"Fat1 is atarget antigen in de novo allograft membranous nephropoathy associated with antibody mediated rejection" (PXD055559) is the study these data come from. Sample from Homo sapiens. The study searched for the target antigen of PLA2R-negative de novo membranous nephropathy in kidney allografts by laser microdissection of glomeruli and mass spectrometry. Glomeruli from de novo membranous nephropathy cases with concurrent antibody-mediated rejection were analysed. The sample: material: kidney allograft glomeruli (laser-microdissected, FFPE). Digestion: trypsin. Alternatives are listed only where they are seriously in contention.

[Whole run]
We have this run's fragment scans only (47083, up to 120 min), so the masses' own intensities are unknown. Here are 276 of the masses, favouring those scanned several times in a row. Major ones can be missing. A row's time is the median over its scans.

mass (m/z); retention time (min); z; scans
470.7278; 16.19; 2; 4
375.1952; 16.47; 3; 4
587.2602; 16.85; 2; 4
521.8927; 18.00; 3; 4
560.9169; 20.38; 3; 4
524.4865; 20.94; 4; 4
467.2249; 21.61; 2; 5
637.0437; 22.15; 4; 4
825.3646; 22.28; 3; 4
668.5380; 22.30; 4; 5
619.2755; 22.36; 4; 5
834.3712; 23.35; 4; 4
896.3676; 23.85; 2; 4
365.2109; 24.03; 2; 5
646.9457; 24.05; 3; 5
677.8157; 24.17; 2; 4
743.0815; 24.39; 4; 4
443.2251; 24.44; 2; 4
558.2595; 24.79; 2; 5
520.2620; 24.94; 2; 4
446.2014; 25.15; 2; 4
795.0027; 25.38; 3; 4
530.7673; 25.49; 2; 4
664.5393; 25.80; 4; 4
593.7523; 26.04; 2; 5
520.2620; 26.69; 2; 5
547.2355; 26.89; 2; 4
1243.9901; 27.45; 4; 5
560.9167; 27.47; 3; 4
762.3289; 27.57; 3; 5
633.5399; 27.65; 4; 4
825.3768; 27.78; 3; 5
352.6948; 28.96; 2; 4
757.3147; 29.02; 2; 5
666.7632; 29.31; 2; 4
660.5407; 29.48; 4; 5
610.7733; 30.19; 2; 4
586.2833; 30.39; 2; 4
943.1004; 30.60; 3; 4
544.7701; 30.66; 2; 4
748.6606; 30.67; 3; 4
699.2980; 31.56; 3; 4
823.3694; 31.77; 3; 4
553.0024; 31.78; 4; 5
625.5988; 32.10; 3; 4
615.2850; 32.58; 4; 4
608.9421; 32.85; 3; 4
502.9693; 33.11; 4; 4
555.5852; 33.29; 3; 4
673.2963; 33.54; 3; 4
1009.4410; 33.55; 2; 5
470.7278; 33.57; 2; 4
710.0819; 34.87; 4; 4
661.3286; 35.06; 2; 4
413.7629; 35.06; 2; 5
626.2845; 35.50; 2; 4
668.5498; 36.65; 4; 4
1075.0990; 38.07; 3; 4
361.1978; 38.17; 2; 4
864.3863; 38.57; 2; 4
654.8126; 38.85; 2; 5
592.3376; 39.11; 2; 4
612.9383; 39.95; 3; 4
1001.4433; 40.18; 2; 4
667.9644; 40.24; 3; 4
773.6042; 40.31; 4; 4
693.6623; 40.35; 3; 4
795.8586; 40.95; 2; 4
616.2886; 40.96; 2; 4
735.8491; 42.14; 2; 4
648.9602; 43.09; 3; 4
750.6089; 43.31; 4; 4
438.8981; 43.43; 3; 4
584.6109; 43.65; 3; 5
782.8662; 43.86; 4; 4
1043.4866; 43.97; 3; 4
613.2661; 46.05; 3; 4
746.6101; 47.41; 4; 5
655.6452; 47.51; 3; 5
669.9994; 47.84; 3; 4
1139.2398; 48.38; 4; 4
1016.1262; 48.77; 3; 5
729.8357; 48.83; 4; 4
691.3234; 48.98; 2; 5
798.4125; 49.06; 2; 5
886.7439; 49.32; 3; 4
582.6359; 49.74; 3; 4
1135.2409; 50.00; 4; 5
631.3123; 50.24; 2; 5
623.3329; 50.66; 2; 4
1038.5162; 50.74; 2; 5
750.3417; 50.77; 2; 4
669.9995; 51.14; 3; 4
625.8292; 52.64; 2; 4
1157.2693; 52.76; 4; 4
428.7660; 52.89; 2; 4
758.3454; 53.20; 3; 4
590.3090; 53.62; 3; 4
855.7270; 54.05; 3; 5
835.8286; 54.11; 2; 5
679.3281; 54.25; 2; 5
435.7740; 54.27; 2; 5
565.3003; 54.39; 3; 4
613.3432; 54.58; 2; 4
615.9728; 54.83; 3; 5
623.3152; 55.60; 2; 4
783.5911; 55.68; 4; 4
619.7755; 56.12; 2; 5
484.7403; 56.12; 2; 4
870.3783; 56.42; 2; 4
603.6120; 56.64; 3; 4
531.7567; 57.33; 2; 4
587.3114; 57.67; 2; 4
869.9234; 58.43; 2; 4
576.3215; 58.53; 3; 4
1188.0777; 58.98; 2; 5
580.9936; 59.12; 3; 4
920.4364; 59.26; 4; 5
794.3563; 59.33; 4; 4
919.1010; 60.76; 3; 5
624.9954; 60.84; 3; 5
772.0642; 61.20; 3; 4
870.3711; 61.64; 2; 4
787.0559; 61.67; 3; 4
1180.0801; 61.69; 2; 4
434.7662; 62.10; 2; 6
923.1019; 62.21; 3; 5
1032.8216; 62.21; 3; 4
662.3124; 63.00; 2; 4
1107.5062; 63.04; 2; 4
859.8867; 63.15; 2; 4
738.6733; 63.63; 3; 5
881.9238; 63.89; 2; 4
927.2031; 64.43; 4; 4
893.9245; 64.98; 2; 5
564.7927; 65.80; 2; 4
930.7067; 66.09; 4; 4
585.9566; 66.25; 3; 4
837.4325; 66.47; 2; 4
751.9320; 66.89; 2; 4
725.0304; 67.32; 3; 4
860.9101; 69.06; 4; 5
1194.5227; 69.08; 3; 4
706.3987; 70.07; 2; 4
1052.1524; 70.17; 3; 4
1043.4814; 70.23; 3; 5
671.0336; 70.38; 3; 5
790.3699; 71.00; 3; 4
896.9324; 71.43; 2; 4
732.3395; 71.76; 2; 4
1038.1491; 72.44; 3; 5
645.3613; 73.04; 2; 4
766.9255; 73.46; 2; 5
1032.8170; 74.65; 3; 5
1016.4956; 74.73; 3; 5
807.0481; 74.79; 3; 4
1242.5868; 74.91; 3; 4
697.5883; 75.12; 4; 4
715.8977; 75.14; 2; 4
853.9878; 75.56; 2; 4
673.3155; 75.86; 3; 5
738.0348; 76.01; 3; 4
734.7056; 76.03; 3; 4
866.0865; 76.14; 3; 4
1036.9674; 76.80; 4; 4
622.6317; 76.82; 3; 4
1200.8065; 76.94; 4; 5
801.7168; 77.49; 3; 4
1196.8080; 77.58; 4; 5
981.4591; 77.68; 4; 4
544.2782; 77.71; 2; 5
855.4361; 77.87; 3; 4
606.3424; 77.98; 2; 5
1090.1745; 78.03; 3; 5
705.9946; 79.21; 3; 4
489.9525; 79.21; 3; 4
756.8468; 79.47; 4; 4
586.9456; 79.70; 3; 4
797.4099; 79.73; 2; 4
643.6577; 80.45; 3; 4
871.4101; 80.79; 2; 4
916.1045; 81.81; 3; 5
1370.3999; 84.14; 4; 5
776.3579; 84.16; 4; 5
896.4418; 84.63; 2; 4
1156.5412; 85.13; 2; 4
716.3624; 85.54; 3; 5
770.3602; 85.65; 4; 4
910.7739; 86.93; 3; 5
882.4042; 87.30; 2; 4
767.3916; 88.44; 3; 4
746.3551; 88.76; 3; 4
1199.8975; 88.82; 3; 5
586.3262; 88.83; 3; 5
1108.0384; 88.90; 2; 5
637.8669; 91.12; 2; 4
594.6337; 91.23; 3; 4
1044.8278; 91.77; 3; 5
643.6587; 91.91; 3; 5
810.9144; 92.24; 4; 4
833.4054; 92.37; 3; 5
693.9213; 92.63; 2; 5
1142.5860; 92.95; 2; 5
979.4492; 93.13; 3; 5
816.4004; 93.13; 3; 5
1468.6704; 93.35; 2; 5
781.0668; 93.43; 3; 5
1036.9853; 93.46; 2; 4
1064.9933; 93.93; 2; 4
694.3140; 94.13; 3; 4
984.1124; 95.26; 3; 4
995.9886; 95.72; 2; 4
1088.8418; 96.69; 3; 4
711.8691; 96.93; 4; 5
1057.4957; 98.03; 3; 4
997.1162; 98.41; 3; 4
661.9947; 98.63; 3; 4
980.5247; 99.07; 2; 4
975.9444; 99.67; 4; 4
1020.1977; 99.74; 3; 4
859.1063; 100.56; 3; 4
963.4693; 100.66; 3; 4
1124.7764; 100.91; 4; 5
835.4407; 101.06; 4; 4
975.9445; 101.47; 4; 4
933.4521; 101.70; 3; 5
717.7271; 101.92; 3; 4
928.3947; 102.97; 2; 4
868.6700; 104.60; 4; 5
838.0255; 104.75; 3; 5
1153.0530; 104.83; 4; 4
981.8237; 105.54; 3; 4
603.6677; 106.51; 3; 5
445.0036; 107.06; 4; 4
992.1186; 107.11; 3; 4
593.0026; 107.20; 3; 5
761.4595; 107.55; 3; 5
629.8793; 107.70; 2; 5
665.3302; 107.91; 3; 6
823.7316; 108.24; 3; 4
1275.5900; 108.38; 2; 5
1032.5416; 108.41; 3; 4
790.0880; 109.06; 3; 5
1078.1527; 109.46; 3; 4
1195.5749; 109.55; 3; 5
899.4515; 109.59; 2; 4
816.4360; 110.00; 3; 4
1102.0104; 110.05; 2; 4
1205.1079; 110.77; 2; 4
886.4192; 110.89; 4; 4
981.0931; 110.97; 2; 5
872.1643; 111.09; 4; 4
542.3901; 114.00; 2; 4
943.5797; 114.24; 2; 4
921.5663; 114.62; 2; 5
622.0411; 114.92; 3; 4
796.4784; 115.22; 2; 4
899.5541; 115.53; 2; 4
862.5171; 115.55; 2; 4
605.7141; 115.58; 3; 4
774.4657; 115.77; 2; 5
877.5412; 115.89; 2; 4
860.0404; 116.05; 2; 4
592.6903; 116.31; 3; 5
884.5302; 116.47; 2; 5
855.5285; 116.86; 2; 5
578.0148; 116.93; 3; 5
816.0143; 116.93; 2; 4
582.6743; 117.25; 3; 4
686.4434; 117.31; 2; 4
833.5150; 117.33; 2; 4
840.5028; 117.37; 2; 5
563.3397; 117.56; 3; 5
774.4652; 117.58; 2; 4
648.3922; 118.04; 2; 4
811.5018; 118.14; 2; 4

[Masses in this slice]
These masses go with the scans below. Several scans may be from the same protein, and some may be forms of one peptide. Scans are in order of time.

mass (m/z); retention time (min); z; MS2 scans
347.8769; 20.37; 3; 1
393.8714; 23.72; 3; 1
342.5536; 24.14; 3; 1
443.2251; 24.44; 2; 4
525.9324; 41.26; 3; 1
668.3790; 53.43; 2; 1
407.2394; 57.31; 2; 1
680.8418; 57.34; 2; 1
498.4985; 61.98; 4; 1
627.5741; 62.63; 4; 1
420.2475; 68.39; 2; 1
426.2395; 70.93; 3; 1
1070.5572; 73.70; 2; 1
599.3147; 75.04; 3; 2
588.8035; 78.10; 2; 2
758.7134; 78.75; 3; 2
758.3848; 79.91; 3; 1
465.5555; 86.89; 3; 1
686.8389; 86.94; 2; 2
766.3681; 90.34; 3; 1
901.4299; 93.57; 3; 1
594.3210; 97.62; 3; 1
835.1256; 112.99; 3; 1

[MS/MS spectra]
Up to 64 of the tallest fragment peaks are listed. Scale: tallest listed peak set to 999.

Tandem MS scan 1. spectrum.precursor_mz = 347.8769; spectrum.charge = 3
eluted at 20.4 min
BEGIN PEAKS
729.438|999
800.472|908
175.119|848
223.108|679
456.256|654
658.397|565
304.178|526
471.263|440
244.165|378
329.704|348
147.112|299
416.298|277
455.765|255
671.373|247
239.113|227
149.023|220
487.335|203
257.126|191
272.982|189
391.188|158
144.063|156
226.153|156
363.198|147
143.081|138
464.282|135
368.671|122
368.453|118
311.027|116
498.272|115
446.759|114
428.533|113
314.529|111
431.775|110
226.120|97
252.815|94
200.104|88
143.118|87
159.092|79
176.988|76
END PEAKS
Best hit: LQAAGNAVK[Methyl]R (prob. 0.90)
Protein: Talin-1 (TLN1, Q9Y490) (or a close relative)
Peak identities: y1+ at 175.12, y3+ at 416.30, y4+ at 487.34, y6+ at 658.40, y6++ at 329.70, y7+ at 729.44, y8+ at 800.47, y9-NH3++ at 456.26, int(AA) at 143.08, int(QA) at 200.10

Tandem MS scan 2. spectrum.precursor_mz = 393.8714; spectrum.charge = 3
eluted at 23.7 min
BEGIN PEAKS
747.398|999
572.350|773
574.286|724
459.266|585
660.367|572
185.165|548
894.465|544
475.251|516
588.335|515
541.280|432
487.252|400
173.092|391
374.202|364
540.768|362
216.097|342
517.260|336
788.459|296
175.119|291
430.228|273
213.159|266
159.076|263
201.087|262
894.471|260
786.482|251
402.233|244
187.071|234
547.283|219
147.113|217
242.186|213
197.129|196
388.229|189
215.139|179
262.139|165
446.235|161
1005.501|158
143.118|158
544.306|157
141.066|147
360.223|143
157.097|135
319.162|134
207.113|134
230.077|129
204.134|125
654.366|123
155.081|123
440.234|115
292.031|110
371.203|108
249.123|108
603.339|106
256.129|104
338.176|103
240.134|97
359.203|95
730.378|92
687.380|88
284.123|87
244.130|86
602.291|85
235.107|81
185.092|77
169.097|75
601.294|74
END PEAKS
Best hit: VGEFSGANK[Methyl]EK (prob. 0.70); alternatively VGEFSGANKE[Methyl]K (prob. 0.15)
The fragments leave the site open.
Protein: Thioredoxin (TXN, P10599)
Peak identities (top candidate): y1+ at 147.11, y5+ at 603.34, y6+ at 660.37, y7+ at 747.40, y7++ at 374.20, y8+ at 894.47, y10++ at 540.77, b2+ at 157.10, y7-NH3+ at 730.38, y9-H2O+ at 1005.50, int(SGA) at 216.10

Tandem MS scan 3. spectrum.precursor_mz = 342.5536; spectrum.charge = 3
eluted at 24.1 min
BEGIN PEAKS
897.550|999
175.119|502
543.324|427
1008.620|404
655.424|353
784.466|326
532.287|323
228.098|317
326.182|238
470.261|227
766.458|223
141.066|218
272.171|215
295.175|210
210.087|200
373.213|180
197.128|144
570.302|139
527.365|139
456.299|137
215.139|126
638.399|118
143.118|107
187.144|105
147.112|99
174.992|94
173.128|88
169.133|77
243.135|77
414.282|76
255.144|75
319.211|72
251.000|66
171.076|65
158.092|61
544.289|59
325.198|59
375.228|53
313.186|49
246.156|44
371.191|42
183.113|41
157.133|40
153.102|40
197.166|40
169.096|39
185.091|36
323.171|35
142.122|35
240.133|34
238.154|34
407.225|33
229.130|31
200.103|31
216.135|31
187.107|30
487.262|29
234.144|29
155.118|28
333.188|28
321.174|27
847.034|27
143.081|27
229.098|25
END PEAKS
Best hit: KLEQLK[Methyl]PR (prob. 0.90)
Protein: Talin-1 (TLN1, Q9Y490) (or a close relative)
Peak identities: y1+ at 175.12, y2+ at 272.17, y3+ at 414.28, y4+ at 527.37, y5+ at 655.42, y6+ at 784.47, y7+ at 897.55, y1-NH3+ at 158.09, y2-NH3+ at 255.14, y5-NH3+ at 638.40, y6-H2O+ at 766.46, int(LEQ) at 371.19

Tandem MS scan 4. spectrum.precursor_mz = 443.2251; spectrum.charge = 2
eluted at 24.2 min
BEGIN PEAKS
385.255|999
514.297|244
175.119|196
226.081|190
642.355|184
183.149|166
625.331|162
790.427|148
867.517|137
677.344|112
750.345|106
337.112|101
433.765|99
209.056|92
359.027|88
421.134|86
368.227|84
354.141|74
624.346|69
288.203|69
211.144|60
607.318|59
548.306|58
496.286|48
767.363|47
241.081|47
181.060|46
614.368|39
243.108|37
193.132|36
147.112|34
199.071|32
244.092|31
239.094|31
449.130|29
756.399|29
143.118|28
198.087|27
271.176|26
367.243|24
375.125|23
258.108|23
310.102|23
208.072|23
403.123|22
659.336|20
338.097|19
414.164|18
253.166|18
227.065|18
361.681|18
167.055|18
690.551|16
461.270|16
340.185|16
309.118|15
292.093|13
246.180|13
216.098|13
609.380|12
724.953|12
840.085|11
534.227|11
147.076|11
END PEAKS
Best hit: ENQEPLR (prob. 0.99)
Protein: Nestin (NES, P48681)
Peak identities: y1+ at 175.12, y2+ at 288.20, y3+ at 385.26, y4+ at 514.30, y5+ at 642.36, y6+ at 756.40, b2+ at 244.09, y2-NH3+ at 271.18, y3-H2O+ at 367.24, y3-NH3+ at 368.23, y4-H2O+ at 496.29, y5-H2O+ at 624.35, y5-NH3+ at 625.33, b2-H2O+ at 226.08, b2-NH3+ at 227.07, b3-H2O+ at 354.14, a2+ at 216.10, int(PL-CO) at 183.15, int(PL) at 211.14, int(NQ) at 243.11, int(QE) at 258.11, int(EPL) at 340.19

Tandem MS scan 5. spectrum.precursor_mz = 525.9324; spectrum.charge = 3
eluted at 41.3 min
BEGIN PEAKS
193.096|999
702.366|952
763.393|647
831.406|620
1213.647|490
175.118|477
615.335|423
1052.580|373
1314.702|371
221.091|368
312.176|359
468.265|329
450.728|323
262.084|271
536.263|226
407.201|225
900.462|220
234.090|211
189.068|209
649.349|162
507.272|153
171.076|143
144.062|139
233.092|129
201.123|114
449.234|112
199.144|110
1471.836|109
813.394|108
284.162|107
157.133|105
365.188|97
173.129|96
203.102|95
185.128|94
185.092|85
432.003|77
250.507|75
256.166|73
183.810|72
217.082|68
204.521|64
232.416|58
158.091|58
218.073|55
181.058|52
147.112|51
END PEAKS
Best hit: C[Carbamidomethyl]TTSILHNLSHHR (prob. 0.99)
Protein: Junction plakoglobin (JUP, P14923)
Peak identities: y1+ at 175.12, y2+ at 312.18, y3+ at 449.23, y4+ at 536.26, y5+ at 649.35, y6+ at 763.39, y7+ at 900.46, y7++ at 450.73, y8++ at 507.27, y10+ at 1213.65, y11+ at 1314.70, b2+ at 262.08, b7+ at 813.39, b7++ at 407.20, y1-NH3+ at 158.09, a2+ at 234.09, int(SI-CO) at 173.13, int(TT-H2O) at 185.09, int(SI) at 201.12, int(TT) at 203.10, int(LHN) at 365.19
Apparently also in the isolation window: GYESFGVHR/2 at m/z 526.25, with b2+ at 221.09, y4+ at 468.27, y5+ at 615.34, y6+ at 702.37, y7+ at 831.41

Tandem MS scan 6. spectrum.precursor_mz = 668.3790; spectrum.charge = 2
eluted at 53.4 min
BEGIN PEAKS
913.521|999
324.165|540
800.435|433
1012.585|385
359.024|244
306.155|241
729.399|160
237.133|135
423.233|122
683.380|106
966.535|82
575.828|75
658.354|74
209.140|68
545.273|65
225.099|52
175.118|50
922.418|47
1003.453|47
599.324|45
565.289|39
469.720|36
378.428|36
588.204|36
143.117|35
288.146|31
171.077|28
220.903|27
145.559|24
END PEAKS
Best hit: VSHVLAALQAGNR (prob. 0.99)
Protein: Talin-1 (TLN1, Q9Y490)
Peak identities: y1+ at 175.12, y5+ at 545.27, y6+ at 658.35, y7+ at 729.40, y8+ at 800.44, y9+ at 913.52, y10+ at 1012.59, b3+ at 324.17, b4+ at 423.23, b3-H2O+ at 306.16, int(HV-CO) at 209.14, int(SH) at 225.10, int(HV) at 237.13

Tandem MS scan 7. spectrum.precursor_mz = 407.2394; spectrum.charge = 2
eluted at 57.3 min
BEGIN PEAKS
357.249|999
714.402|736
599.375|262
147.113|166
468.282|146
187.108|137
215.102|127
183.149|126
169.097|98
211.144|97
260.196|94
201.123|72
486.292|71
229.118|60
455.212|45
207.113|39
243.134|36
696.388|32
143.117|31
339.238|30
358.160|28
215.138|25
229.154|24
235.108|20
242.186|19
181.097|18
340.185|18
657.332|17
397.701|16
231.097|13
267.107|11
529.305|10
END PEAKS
Best hit: VDLEPLK (prob. 0.99)
Protein: Nestin (NES, P48681)
Peak identities: y1+ at 147.11, y2+ at 260.20, y3+ at 357.25, y4+ at 486.29, y5+ at 599.38, y6+ at 714.40, b2+ at 215.10, y2-H2O+ at 242.19, y3-H2O+ at 339.24, y4-H2O+ at 468.28, y6-H2O+ at 696.39, a2+ at 187.11, int(PL-CO) at 183.15, int(DL-CO) at 201.12, int(PL) at 211.14, int(LE-CO) at 215.14, int(DL) at 229.12, int(LE) at 243.13, int(LEP) at 340.19, int(DLE) at 358.16, int(DLEP) at 455.21

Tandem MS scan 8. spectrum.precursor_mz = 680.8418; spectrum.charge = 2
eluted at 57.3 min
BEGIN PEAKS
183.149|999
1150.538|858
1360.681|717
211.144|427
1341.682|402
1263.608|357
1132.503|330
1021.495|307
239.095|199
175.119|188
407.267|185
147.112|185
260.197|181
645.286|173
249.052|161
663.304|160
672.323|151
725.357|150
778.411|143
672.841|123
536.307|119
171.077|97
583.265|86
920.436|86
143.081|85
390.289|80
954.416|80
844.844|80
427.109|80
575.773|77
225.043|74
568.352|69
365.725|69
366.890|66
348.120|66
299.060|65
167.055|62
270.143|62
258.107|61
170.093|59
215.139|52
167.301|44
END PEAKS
Best hit: PLENENQEFLK (prob. 0.99)
Protein: Nestin (NES, P48681)
Peak identities: y1+ at 147.11, y2+ at 260.20, y3+ at 407.27, y4+ at 536.31, y6+ at 778.41, y8+ at 1021.50, y9+ at 1150.54, y9++ at 575.77, b2+ at 211.14, b8+ at 954.42, a2+ at 183.15, precursor-NH3++ at 672.32, precursor+ at 1360.68, int(QE) at 258.11

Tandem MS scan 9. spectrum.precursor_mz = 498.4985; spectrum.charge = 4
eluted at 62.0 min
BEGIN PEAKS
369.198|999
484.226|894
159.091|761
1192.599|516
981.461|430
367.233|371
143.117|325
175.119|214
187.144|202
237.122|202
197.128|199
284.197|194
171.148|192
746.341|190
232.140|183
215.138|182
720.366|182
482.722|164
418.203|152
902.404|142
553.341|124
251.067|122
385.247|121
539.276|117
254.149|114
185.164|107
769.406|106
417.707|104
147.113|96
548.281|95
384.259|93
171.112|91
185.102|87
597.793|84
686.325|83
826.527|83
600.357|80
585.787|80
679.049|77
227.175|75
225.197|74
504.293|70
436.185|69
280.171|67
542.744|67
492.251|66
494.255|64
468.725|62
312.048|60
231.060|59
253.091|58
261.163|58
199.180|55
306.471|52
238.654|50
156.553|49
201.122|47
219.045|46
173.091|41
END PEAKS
Best hit: QK[Methyl]LHTDDELNWLDHGR (prob. 0.40)
Protein: Talin-1 (TLN1, Q9Y490), if the peptide is right
Peak identities: y1+ at 175.12, y2+ at 232.14, y3+ at 369.20, y3++ at 185.10, y4+ at 484.23, b3+ at 384.26, b4++ at 261.16, b8+ at 981.46, b2-NH3+ at 254.15, b3-NH3+ at 367.23, b4-NH3+ at 504.29, b6-NH3+ at 720.37, b7-H2O++ at 417.71, b7-NH3++ at 418.20, b8-NH3++ at 482.72, int(DD) at 231.06, int(DH) at 253.09, immonium W at 159.09

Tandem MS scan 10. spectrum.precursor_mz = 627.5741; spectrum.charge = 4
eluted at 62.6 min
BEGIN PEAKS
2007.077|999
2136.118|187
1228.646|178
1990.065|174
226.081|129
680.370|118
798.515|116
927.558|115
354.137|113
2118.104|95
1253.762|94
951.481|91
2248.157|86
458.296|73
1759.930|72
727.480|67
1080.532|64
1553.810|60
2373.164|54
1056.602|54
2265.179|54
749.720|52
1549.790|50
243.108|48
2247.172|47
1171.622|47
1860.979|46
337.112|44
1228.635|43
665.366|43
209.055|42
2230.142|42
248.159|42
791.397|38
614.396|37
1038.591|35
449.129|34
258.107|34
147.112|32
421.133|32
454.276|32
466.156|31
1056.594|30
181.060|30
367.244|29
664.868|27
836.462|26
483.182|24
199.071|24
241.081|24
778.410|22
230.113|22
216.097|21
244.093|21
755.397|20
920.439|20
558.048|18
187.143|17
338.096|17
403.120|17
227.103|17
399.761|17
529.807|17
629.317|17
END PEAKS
Compared with scan 4, this peptide measures about 1621.83 Da heavier. Recurring here: that scan's b2+. Moved by the same mass: that scan's y3+ to 2007.08 (y18+ here), y4+ to 2136.12 (y19+ here).
Best hit: ENQEPLRSPEVGDEEALRPLTK (prob. 0.99)
Protein: Nestin (NES, P48681)
Peak identities: y1+ at 147.11, y2+ at 248.16, y4+ at 458.30, y5+ at 614.40, y6+ at 727.48, y7+ at 798.52, y7++ at 399.76, y8+ at 927.56, y9+ at 1056.60, y10+ at 1171.62, y11+ at 1228.65, y14+ at 1553.81, y18+ at 2007.08, y19+ at 2136.12, y20+++ at 755.40, b2+ at 244.09, y9-H2O+ at 1038.59, y18-NH3+ at 1990.07, y19-H2O+ at 2118.10, b2-H2O+ at 226.08, b3-H2O+ at 354.14, b4-H2O+ at 483.18, a2+ at 216.10, int(EP) at 227.10, int(QE-CO) at 230.11, int(NQ) at 243.11, int(QE) at 258.11, int(PLR) at 367.24, int(PLRS) at 454.28, int(PLRSPE) at 680.37

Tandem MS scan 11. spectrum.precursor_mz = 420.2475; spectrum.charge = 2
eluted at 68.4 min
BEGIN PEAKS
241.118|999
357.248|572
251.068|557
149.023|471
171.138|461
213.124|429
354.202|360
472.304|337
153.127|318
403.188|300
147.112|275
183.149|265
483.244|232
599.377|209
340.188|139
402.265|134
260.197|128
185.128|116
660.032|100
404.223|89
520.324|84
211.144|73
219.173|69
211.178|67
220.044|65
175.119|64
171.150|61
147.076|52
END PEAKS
Compared with scan 7, the neutral mass is about 26.02 Da heavier. The peaks in common include that scan's y1+, y2+, y3+ and y5+. Moved by the same mass: scan 7's b2+ to 241.12.
Best hit: [Delta:H(2)C(2)]-VDLEPLK (prob. 0.90)
Protein: Nestin (NES, P48681)
Peak identities: y1+ at 147.11, y2+ at 260.20, y3+ at 357.25, y5+ at 599.38, b2+ at 241.12, b3+ at 354.20, b4+ at 483.24, a2+ at 213.12, int(PL-CO) at 183.15, int(PL) at 211.14, int(LEP) at 340.19

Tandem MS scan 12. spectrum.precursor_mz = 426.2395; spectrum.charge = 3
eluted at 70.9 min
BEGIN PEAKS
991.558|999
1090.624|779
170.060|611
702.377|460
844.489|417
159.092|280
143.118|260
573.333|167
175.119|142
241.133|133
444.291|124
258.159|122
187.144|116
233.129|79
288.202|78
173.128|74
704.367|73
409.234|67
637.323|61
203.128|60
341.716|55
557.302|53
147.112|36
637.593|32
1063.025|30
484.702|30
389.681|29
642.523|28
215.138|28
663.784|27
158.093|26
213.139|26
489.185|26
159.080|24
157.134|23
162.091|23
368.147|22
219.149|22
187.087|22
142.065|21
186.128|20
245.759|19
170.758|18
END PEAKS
Best hit: WVFK[Methyl]EEGVLR (prob. 0.90)
Protein: Dolichyl-diphosphooligosaccharide--protein glycosyltransferase 48 kDa subunit (DDOST, P39656)
Peak identities: y1+ at 175.12, y2+ at 288.20, y4+ at 444.29, y5+ at 573.33, y6+ at 702.38, y7+ at 844.49, y8+ at 991.56, y9+ at 1090.62, b5+ at 704.37, y1-NH3+ at 158.09, a2+ at 258.16, immonium W at 159.09

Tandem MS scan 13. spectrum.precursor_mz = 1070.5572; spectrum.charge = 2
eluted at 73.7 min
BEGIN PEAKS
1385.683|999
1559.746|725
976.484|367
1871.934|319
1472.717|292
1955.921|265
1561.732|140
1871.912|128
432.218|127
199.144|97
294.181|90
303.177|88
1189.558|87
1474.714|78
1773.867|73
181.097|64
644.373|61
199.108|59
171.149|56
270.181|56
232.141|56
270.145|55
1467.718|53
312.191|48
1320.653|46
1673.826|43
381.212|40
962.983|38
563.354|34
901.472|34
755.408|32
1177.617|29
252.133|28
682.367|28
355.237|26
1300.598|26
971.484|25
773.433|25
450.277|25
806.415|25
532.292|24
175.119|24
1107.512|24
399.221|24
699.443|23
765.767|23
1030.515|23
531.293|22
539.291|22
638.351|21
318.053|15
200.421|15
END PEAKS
Best hit: VVAPTISSPVC[Carbamidomethyl]QEQLVEAGR (prob. 0.99)
Protein: Talin-1 (TLN1, Q9Y490)
Peak identities: y1+ at 175.12, y2+ at 232.14, y3+ at 303.18, y4+ at 432.22, y5+ at 531.29, y6+ at 644.37, y8+ at 901.47, y10+ at 1189.56, y12+ at 1385.68, y13+ at 1472.72, y14+ at 1559.75, y16+ at 1773.87, y18++ at 971.48, b2+ at 199.14, b3+ at 270.18, y7-NH3+ at 755.41, y18-NH3++ at 962.98, b5-H2O+ at 450.28, b6-H2O+ at 563.35, a2+ at 171.15, int(PT-H2O) at 181.10, int(PT) at 199.11, int(APT-H2O) at 252.13, int(APT) at 270.15, int(PTI-H2O) at 294.18, int(PTI) at 312.19, int(PTIS) at 399.22

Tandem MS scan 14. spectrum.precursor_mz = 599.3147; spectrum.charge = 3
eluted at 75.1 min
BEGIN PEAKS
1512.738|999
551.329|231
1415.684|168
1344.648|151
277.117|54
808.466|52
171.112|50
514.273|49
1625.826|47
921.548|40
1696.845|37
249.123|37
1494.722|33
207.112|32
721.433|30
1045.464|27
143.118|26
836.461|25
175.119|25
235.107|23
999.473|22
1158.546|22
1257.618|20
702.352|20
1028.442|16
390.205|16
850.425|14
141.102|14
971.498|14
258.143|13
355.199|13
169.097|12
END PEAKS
Best hit: VAIPASVLPGPEEPGGQR plus a sodium ion in place of a proton (+21.982 Da), site not determined (prob. 0.90)
Protein: Nestin (NES, P48681)
Peak identities: y1+ at 175.12, y5+ at 514.27, y10+ at 1045.46, y11+ at 1158.55, y12+ at 1257.62, y13+ at 1344.65, y14+ at 1415.68, y15+ at 1512.74, y16+ at 1625.83, y17+ at 1696.85, b2+ at 171.11, y5-NH3++ at 249.12, y10-NH3+ at 1028.44, y15-H2O+ at 1494.72, a2+ at 143.12, int(PA-CO) at 141.10, int(PA) at 169.10, int(ASV) at 258.14, int(PASV) at 355.20

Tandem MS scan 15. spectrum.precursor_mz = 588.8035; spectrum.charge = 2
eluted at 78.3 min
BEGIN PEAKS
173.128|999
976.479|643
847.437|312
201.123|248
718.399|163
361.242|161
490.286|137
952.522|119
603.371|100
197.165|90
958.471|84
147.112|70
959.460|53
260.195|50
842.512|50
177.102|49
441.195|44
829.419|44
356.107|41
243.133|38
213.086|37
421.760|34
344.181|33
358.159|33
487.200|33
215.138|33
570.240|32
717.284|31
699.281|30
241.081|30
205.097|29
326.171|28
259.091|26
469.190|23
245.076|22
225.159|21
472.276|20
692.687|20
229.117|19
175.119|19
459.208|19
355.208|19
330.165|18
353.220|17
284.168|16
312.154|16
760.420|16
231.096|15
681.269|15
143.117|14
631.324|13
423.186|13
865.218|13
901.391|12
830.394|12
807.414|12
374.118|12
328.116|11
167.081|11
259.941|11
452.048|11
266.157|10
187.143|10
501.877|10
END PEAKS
Best hit: SLEEDLETLK (prob. 0.99)
Protein: Nestin (NES, P48681)
Peak identities: y1+ at 147.11, y2+ at 260.20, y3+ at 361.24, y4+ at 490.29, y5+ at 603.37, y6+ at 718.40, y7+ at 847.44, y8+ at 976.48, b2+ at 201.12, b3+ at 330.17, b4+ at 459.21, y4-H2O+ at 472.28, y7-H2O+ at 829.42, y8-H2O+ at 958.47, y8-NH3+ at 959.46, b3-H2O+ at 312.15, b4-H2O+ at 441.20, a2+ at 173.13, int(TL-CO) at 187.14, int(ET-H2O) at 213.09, int(TL) at 215.14, int(DL) at 229.12, int(ET) at 231.10, int(EE-H2O) at 241.08, int(LE) at 243.13, int(ED) at 245.08, int(EE) at 259.09, int(LET-H2O) at 326.17, int(LET) at 344.18, int(EED-H2O) at 356.11, int(EDL) at 358.16, int(EED) at 374.12, int(LEED) at 487.20

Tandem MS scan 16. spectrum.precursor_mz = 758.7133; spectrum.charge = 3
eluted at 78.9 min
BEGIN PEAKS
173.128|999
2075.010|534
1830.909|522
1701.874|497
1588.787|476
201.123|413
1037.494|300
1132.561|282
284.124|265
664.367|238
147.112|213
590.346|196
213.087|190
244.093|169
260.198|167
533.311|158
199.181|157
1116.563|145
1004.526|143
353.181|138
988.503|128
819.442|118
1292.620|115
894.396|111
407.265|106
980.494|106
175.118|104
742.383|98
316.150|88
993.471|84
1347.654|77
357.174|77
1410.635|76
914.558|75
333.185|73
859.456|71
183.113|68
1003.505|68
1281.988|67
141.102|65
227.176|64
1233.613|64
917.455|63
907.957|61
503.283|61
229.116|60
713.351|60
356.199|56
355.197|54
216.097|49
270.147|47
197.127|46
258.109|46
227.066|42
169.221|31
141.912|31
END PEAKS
Against scan 8, the neutral mass is about 913.45 Da heavier. Recurring here: that scan's y1+, y2+ and y3+.
Best hit: SLDQEIARPLENEN[Deamidated]QEFLK (prob. 0.55); alternatively SLDQEIARPLEN[Deamidated]ENQEFLK (prob. 0.35)
The fragments leave the site open.
Protein: Nestin (NES, P48681)
Peak identities (top candidate): y1+ at 147.11, y2+ at 260.20, y3+ at 407.27, y5+ at 664.37, y13+ at 1588.79, y14+ at 1701.87, y15+ at 1830.91, y17++ at 1037.49, b2+ at 201.12, b3+ at 316.15, b2-H2O+ at 183.11, a2+ at 173.13, int(DQ-CO) at 216.10, int(LD) at 229.12, int(DQ) at 244.09, int(QE) at 258.11, int(LDQ) at 357.17

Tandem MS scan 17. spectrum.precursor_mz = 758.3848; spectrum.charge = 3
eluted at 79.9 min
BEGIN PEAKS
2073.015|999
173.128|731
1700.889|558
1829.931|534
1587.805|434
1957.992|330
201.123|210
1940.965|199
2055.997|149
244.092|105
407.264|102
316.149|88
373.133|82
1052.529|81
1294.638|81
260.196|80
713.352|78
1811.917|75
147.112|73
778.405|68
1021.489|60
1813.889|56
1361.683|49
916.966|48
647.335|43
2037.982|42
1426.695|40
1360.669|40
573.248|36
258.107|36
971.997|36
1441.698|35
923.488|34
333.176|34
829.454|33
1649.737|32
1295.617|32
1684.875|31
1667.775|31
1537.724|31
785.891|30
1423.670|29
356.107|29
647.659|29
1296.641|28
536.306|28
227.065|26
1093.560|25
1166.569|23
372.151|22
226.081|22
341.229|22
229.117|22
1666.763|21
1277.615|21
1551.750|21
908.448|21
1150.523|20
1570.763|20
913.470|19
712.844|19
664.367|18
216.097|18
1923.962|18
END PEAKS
Against scan 8, the neutral mass is about 912.46 Da heavier. Recurring here: scan 8's y1+, y2+, y3+, y4+, y6+, y8+ and y9+.
Best hit: SLDQEIARPLENENQEFLK (prob. 0.99)
Protein: Nestin (NES, P48681)
Peak identities: y1+ at 147.11, y2+ at 260.20, y3+ at 407.26, y4+ at 536.31, y5+ at 664.37, y6+ at 778.41, y8+ at 1021.49, y9+ at 1150.52, y11+ at 1360.67, y13+ at 1587.81, y14+ at 1700.89, y15+ at 1829.93, y16+ at 1957.99, y17+ at 2073.02, y18++ at 1093.56, b2+ at 201.12, b3+ at 316.15, b5+ at 573.25, b8+ at 913.47, y5-NH3+ at 647.34, y13-NH3++ at 785.89, y15-H2O+ at 1811.92, y16-NH3+ at 1940.97, y17-NH3+ at 2056.00, a2+ at 173.13, int(DQ-CO) at 216.10, int(LD) at 229.12, int(DQ) at 244.09, int(QE) at 258.11, int(IAR) at 341.23, int(ENQ) at 372.15, int(DQE) at 373.13, y11+ M+1 at 1361.68

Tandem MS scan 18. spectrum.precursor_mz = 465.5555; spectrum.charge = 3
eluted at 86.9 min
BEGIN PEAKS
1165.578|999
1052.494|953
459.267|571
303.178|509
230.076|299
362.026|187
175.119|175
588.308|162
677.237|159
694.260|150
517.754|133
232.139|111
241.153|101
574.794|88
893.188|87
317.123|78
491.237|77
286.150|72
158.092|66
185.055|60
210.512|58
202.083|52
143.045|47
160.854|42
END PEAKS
Best hit: DNLAEELEGVAGR with a sodium ion in place of a proton (+21.982 Da); the site is not settled (prob. 0.90)
Protein: Nestin (NES, P48681)
Peak identities: y1+ at 175.12, y2+ at 232.14, y3+ at 303.18, y5+ at 459.27, y6+ at 588.31, y9++ at 491.24, y10+ at 1052.49, y11+ at 1165.58, b2+ at 230.08, b6+ at 694.26, y1-NH3+ at 158.09, y3-NH3+ at 286.15, b6-NH3+ at 677.24, a2+ at 202.08

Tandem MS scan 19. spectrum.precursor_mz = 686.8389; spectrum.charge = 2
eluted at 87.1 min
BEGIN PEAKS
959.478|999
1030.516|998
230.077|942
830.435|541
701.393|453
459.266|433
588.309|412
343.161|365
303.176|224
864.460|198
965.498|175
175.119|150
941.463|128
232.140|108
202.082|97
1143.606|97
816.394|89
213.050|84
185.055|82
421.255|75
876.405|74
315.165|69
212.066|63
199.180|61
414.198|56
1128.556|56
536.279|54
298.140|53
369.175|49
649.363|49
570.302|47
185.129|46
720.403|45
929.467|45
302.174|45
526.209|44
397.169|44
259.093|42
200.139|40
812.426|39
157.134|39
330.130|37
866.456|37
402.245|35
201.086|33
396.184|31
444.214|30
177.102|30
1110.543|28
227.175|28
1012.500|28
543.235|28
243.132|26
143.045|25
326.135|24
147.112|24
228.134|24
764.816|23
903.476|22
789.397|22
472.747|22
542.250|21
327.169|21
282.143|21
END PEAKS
Compared with scan 18, the neutral mass is about 21.98 Da lighter. The peaks in common include that scan's b2+, y1+, y2+, y3+, y5+ and y6+. Moved by the same mass: that scan's y10+ to 1030.52, y11+ to 1143.61.
Best hit: DNLAEELEGVAGR (prob. 0.99)
Protein: Nestin (NES, P48681)
Peak identities: y1+ at 175.12, y2+ at 232.14, y3+ at 303.18, y4+ at 402.25, y5+ at 459.27, y6+ at 588.31, y7+ at 701.39, y8+ at 830.44, y9+ at 959.48, y10+ at 1030.52, y11+ at 1143.61, b2+ at 230.08, b3+ at 343.16, b4+ at 414.20, b5+ at 543.24, y6-H2O+ at 570.30, y8-H2O+ at 812.43, y9-H2O+ at 941.46, y10-H2O+ at 1012.50, b2-H2O+ at 212.07, b2-NH3+ at 213.05, b3-NH3+ at 326.14, b4-H2O+ at 396.18, b4-NH3+ at 397.17, b5-NH3+ at 526.21, a2+ at 202.08, a3+ at 315.17, int(LA-CO) at 157.13, int(LA) at 185.13, int(NL-CO) at 200.14, int(AE) at 201.09, int(NL) at 228.13, int(EL) at 243.13, int(EE) at 259.09, int(AEE) at 330.13

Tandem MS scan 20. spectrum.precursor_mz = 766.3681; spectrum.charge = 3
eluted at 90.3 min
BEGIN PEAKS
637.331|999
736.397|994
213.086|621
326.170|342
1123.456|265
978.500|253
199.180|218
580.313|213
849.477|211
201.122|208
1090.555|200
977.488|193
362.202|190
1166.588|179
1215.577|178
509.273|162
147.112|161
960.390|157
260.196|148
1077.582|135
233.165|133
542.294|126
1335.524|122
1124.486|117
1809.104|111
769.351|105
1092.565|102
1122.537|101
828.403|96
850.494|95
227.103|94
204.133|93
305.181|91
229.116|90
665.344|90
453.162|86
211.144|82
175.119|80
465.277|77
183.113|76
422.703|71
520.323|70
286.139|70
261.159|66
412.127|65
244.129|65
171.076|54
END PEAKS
Best hit: GDSDIDKNDYPDLIVGAFGTGK (prob. 0.99)
Protein: Integrin alpha-8 (ITGA8, P53708)
Peak identities: y1+ at 147.11, y2+ at 204.13, y3+ at 305.18, y4+ at 362.20, y5+ at 509.27, y6+ at 580.31, y7+ at 637.33, y8+ at 736.40, y9+ at 849.48, y11+ at 1077.58, b9+ at 960.39, b10+ at 1123.46, b12+ at 1335.52, int(DI-CO) at 201.12, int(PD) at 213.09, int(DI) at 229.12, int(DK) at 244.13, int(PDL) at 326.17

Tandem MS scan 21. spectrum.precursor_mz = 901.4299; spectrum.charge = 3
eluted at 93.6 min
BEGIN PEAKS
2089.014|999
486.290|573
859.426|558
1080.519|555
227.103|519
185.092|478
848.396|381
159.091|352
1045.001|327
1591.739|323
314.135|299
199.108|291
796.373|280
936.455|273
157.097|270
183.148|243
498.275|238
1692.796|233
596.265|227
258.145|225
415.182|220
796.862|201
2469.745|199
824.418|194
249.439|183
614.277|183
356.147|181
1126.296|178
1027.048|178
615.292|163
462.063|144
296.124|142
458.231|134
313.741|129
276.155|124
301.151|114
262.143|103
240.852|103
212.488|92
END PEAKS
Best hit: SPETQAPLWTPEEINQGAMNPLEK and a sodium ion in place of a proton (+21.982 Da), position not fixed by the fragments (prob. 0.40)
Protein: Nestin (NES, P48681), if the peptide is right
Peak identities: y2+ at 276.16, y4+ at 486.29, y8+ at 859.43, y14+ at 1591.74, y14++ at 796.37, y15+ at 1692.80, y18+ at 2089.01, y18++ at 1045.00, y19++ at 1080.52, b2+ at 185.09, b3+ at 314.14, b4+ at 415.18, b6+ at 614.28, b8+ at 824.42, y2-H2O+ at 258.15, b3-H2O+ at 296.12, b6-H2O+ at 596.27, a2+ at 157.10, int(TP) at 199.11, int(PE) at 227.10, int(TQA) at 301.15, immonium W at 159.09

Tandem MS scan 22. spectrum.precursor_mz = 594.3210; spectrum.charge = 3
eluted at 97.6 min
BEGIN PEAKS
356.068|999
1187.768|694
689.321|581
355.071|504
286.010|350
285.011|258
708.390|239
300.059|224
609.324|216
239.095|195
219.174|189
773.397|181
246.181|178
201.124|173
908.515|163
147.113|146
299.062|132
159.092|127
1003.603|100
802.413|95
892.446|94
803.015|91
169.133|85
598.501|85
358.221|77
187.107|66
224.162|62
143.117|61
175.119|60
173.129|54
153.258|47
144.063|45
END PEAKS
Best hit: KNDPYALASLVSFEVK (prob. 0.90)
Protein: Integrin alpha-8 (ITGA8, P53708)
Peak identities: y1+ at 147.11, y2+ at 246.18, y5+ at 609.32, y6+ at 708.39, y8+ at 908.52, b6+ at 689.32, b7+ at 802.41

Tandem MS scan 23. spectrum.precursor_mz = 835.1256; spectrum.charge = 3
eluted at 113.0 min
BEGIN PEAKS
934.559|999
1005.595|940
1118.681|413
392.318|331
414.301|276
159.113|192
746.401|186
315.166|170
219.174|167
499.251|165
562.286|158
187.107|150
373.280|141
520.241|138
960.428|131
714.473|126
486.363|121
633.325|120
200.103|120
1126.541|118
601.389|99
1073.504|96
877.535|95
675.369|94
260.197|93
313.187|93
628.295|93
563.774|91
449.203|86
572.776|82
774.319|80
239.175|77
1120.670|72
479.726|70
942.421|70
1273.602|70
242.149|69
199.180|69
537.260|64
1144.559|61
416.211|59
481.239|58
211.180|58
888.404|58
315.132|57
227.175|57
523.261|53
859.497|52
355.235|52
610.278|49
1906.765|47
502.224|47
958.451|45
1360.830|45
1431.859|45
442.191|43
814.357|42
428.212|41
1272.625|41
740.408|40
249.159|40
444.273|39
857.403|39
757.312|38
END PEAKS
Best hit: SVQTTEGEQIAQLIAGYIDIILK (prob. 0.99)
Protein: Talin-1 (TLN1, Q9Y490)
Peak identities: y2+ at 260.20, y3+ at 373.28, y4+ at 486.36, y5+ at 601.39, y6+ at 714.47, y7+ at 877.54, y8+ at 934.56, y9+ at 1005.60, y10+ at 1118.68, b2+ at 187.11, b3+ at 315.17, b4+ at 416.21, b9+ at 960.43, b10+ at 1073.50, b11+ at 1144.56, b5-H2O+ at 499.25, b6-H2O+ at 628.30, b8-H2O+ at 814.36, b9-H2O+ at 942.42, b11-H2O+ at 1126.54, a2+ at 159.11, int(LI-CO) at 199.18, int(AQ) at 200.10, int(LI) at 227.18, int(QI) at 242.15, int(QIA) at 313.19, int(GEQ) at 315.13, int(QLI) at 355.24, int(GEQI) at 428.21, int(GYID) at 449.20

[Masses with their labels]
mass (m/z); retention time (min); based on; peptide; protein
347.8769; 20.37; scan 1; LQAAGNAVK[Methyl]R; TLN1 (or a close relative)
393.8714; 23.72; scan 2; VGEFSGANK[Methyl]EK (site uncertain); TXN
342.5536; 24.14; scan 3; KLEQLK[Methyl]PR; TLN1 (or a close relative)
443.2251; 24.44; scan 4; ENQEPLR; NES
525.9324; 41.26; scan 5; C[Carbamidomethyl]TTSILHNLSHHR; JUP
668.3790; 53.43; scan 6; VSHVLAALQAGNR; TLN1
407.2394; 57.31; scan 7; VDLEPLK; NES
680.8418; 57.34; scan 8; PLENENQEFLK; NES
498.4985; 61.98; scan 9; QK[Methyl]LHTDDELNWLDHGR (only a guess); TLN1, if the peptide is right
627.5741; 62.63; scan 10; ENQEPLRSPEVGDEEALRPLTK; NES
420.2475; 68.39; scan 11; [Delta:H(2)C(2)]-VDLEPLK; NES
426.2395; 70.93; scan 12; WVFK[Methyl]EEGVLR; DDOST
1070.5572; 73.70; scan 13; VVAPTISSPVC[Carbamidomethyl]QEQLVEAGR; TLN1
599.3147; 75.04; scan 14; VAIPASVLPGPEEPGGQR with a sodium ion in place of a proton (+21.982 Da); the site is not settled; NES
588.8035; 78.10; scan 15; SLEEDLETLK; NES
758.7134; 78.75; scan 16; SLDQEIARPLENEN[Deamidated]QEFLK (site uncertain); NES
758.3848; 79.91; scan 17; SLDQEIARPLENENQEFLK; NES
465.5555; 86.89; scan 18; DNLAEELEGVAGR and a sodium ion in place of a proton (+21.982 Da), position not fixed by the fragments; NES
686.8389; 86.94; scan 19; DNLAEELEGVAGR; NES
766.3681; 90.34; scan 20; GDSDIDKNDYPDLIVGAFGTGK; ITGA8
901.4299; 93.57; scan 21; SPETQAPLWTPEEINQGAMNPLEK with a sodium ion in place of a proton (+21.982 Da) (unlocalised) (only a guess); NES, if the peptide is right
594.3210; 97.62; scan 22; KNDPYALASLVSFEVK; ITGA8
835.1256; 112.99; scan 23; SVQTTEGEQIAQLIAGYIDIILK; TLN1

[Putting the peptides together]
- Scans 1, 3, 6, 13 and 23: 5 peptides of Talin-1 (TLN1, Q9Y490). These scans cover residues 379-401, 722-741, 1961-1973, 2322-2329 and 2456-2465 of its 2541 residues. 2 of the peptides could also come from a close relative. Scan 9 may belong here too.
- Scans 4, 7, 8, 10, 11, 14, 15, 16, 17, 18 and 19: 8 peptides of Nestin (NES, P48681). These scans cover residues 82-94, 434-451, 578-587, 673-694 and 783-808 of its 1621 residues. Scan 21 may belong here too.
- Scans 20 and 22: 2 peptides of Integrin alpha-8 (ITGA8, P53708). These scans cover residues 456-477 and 962-977 of its 1063 residues.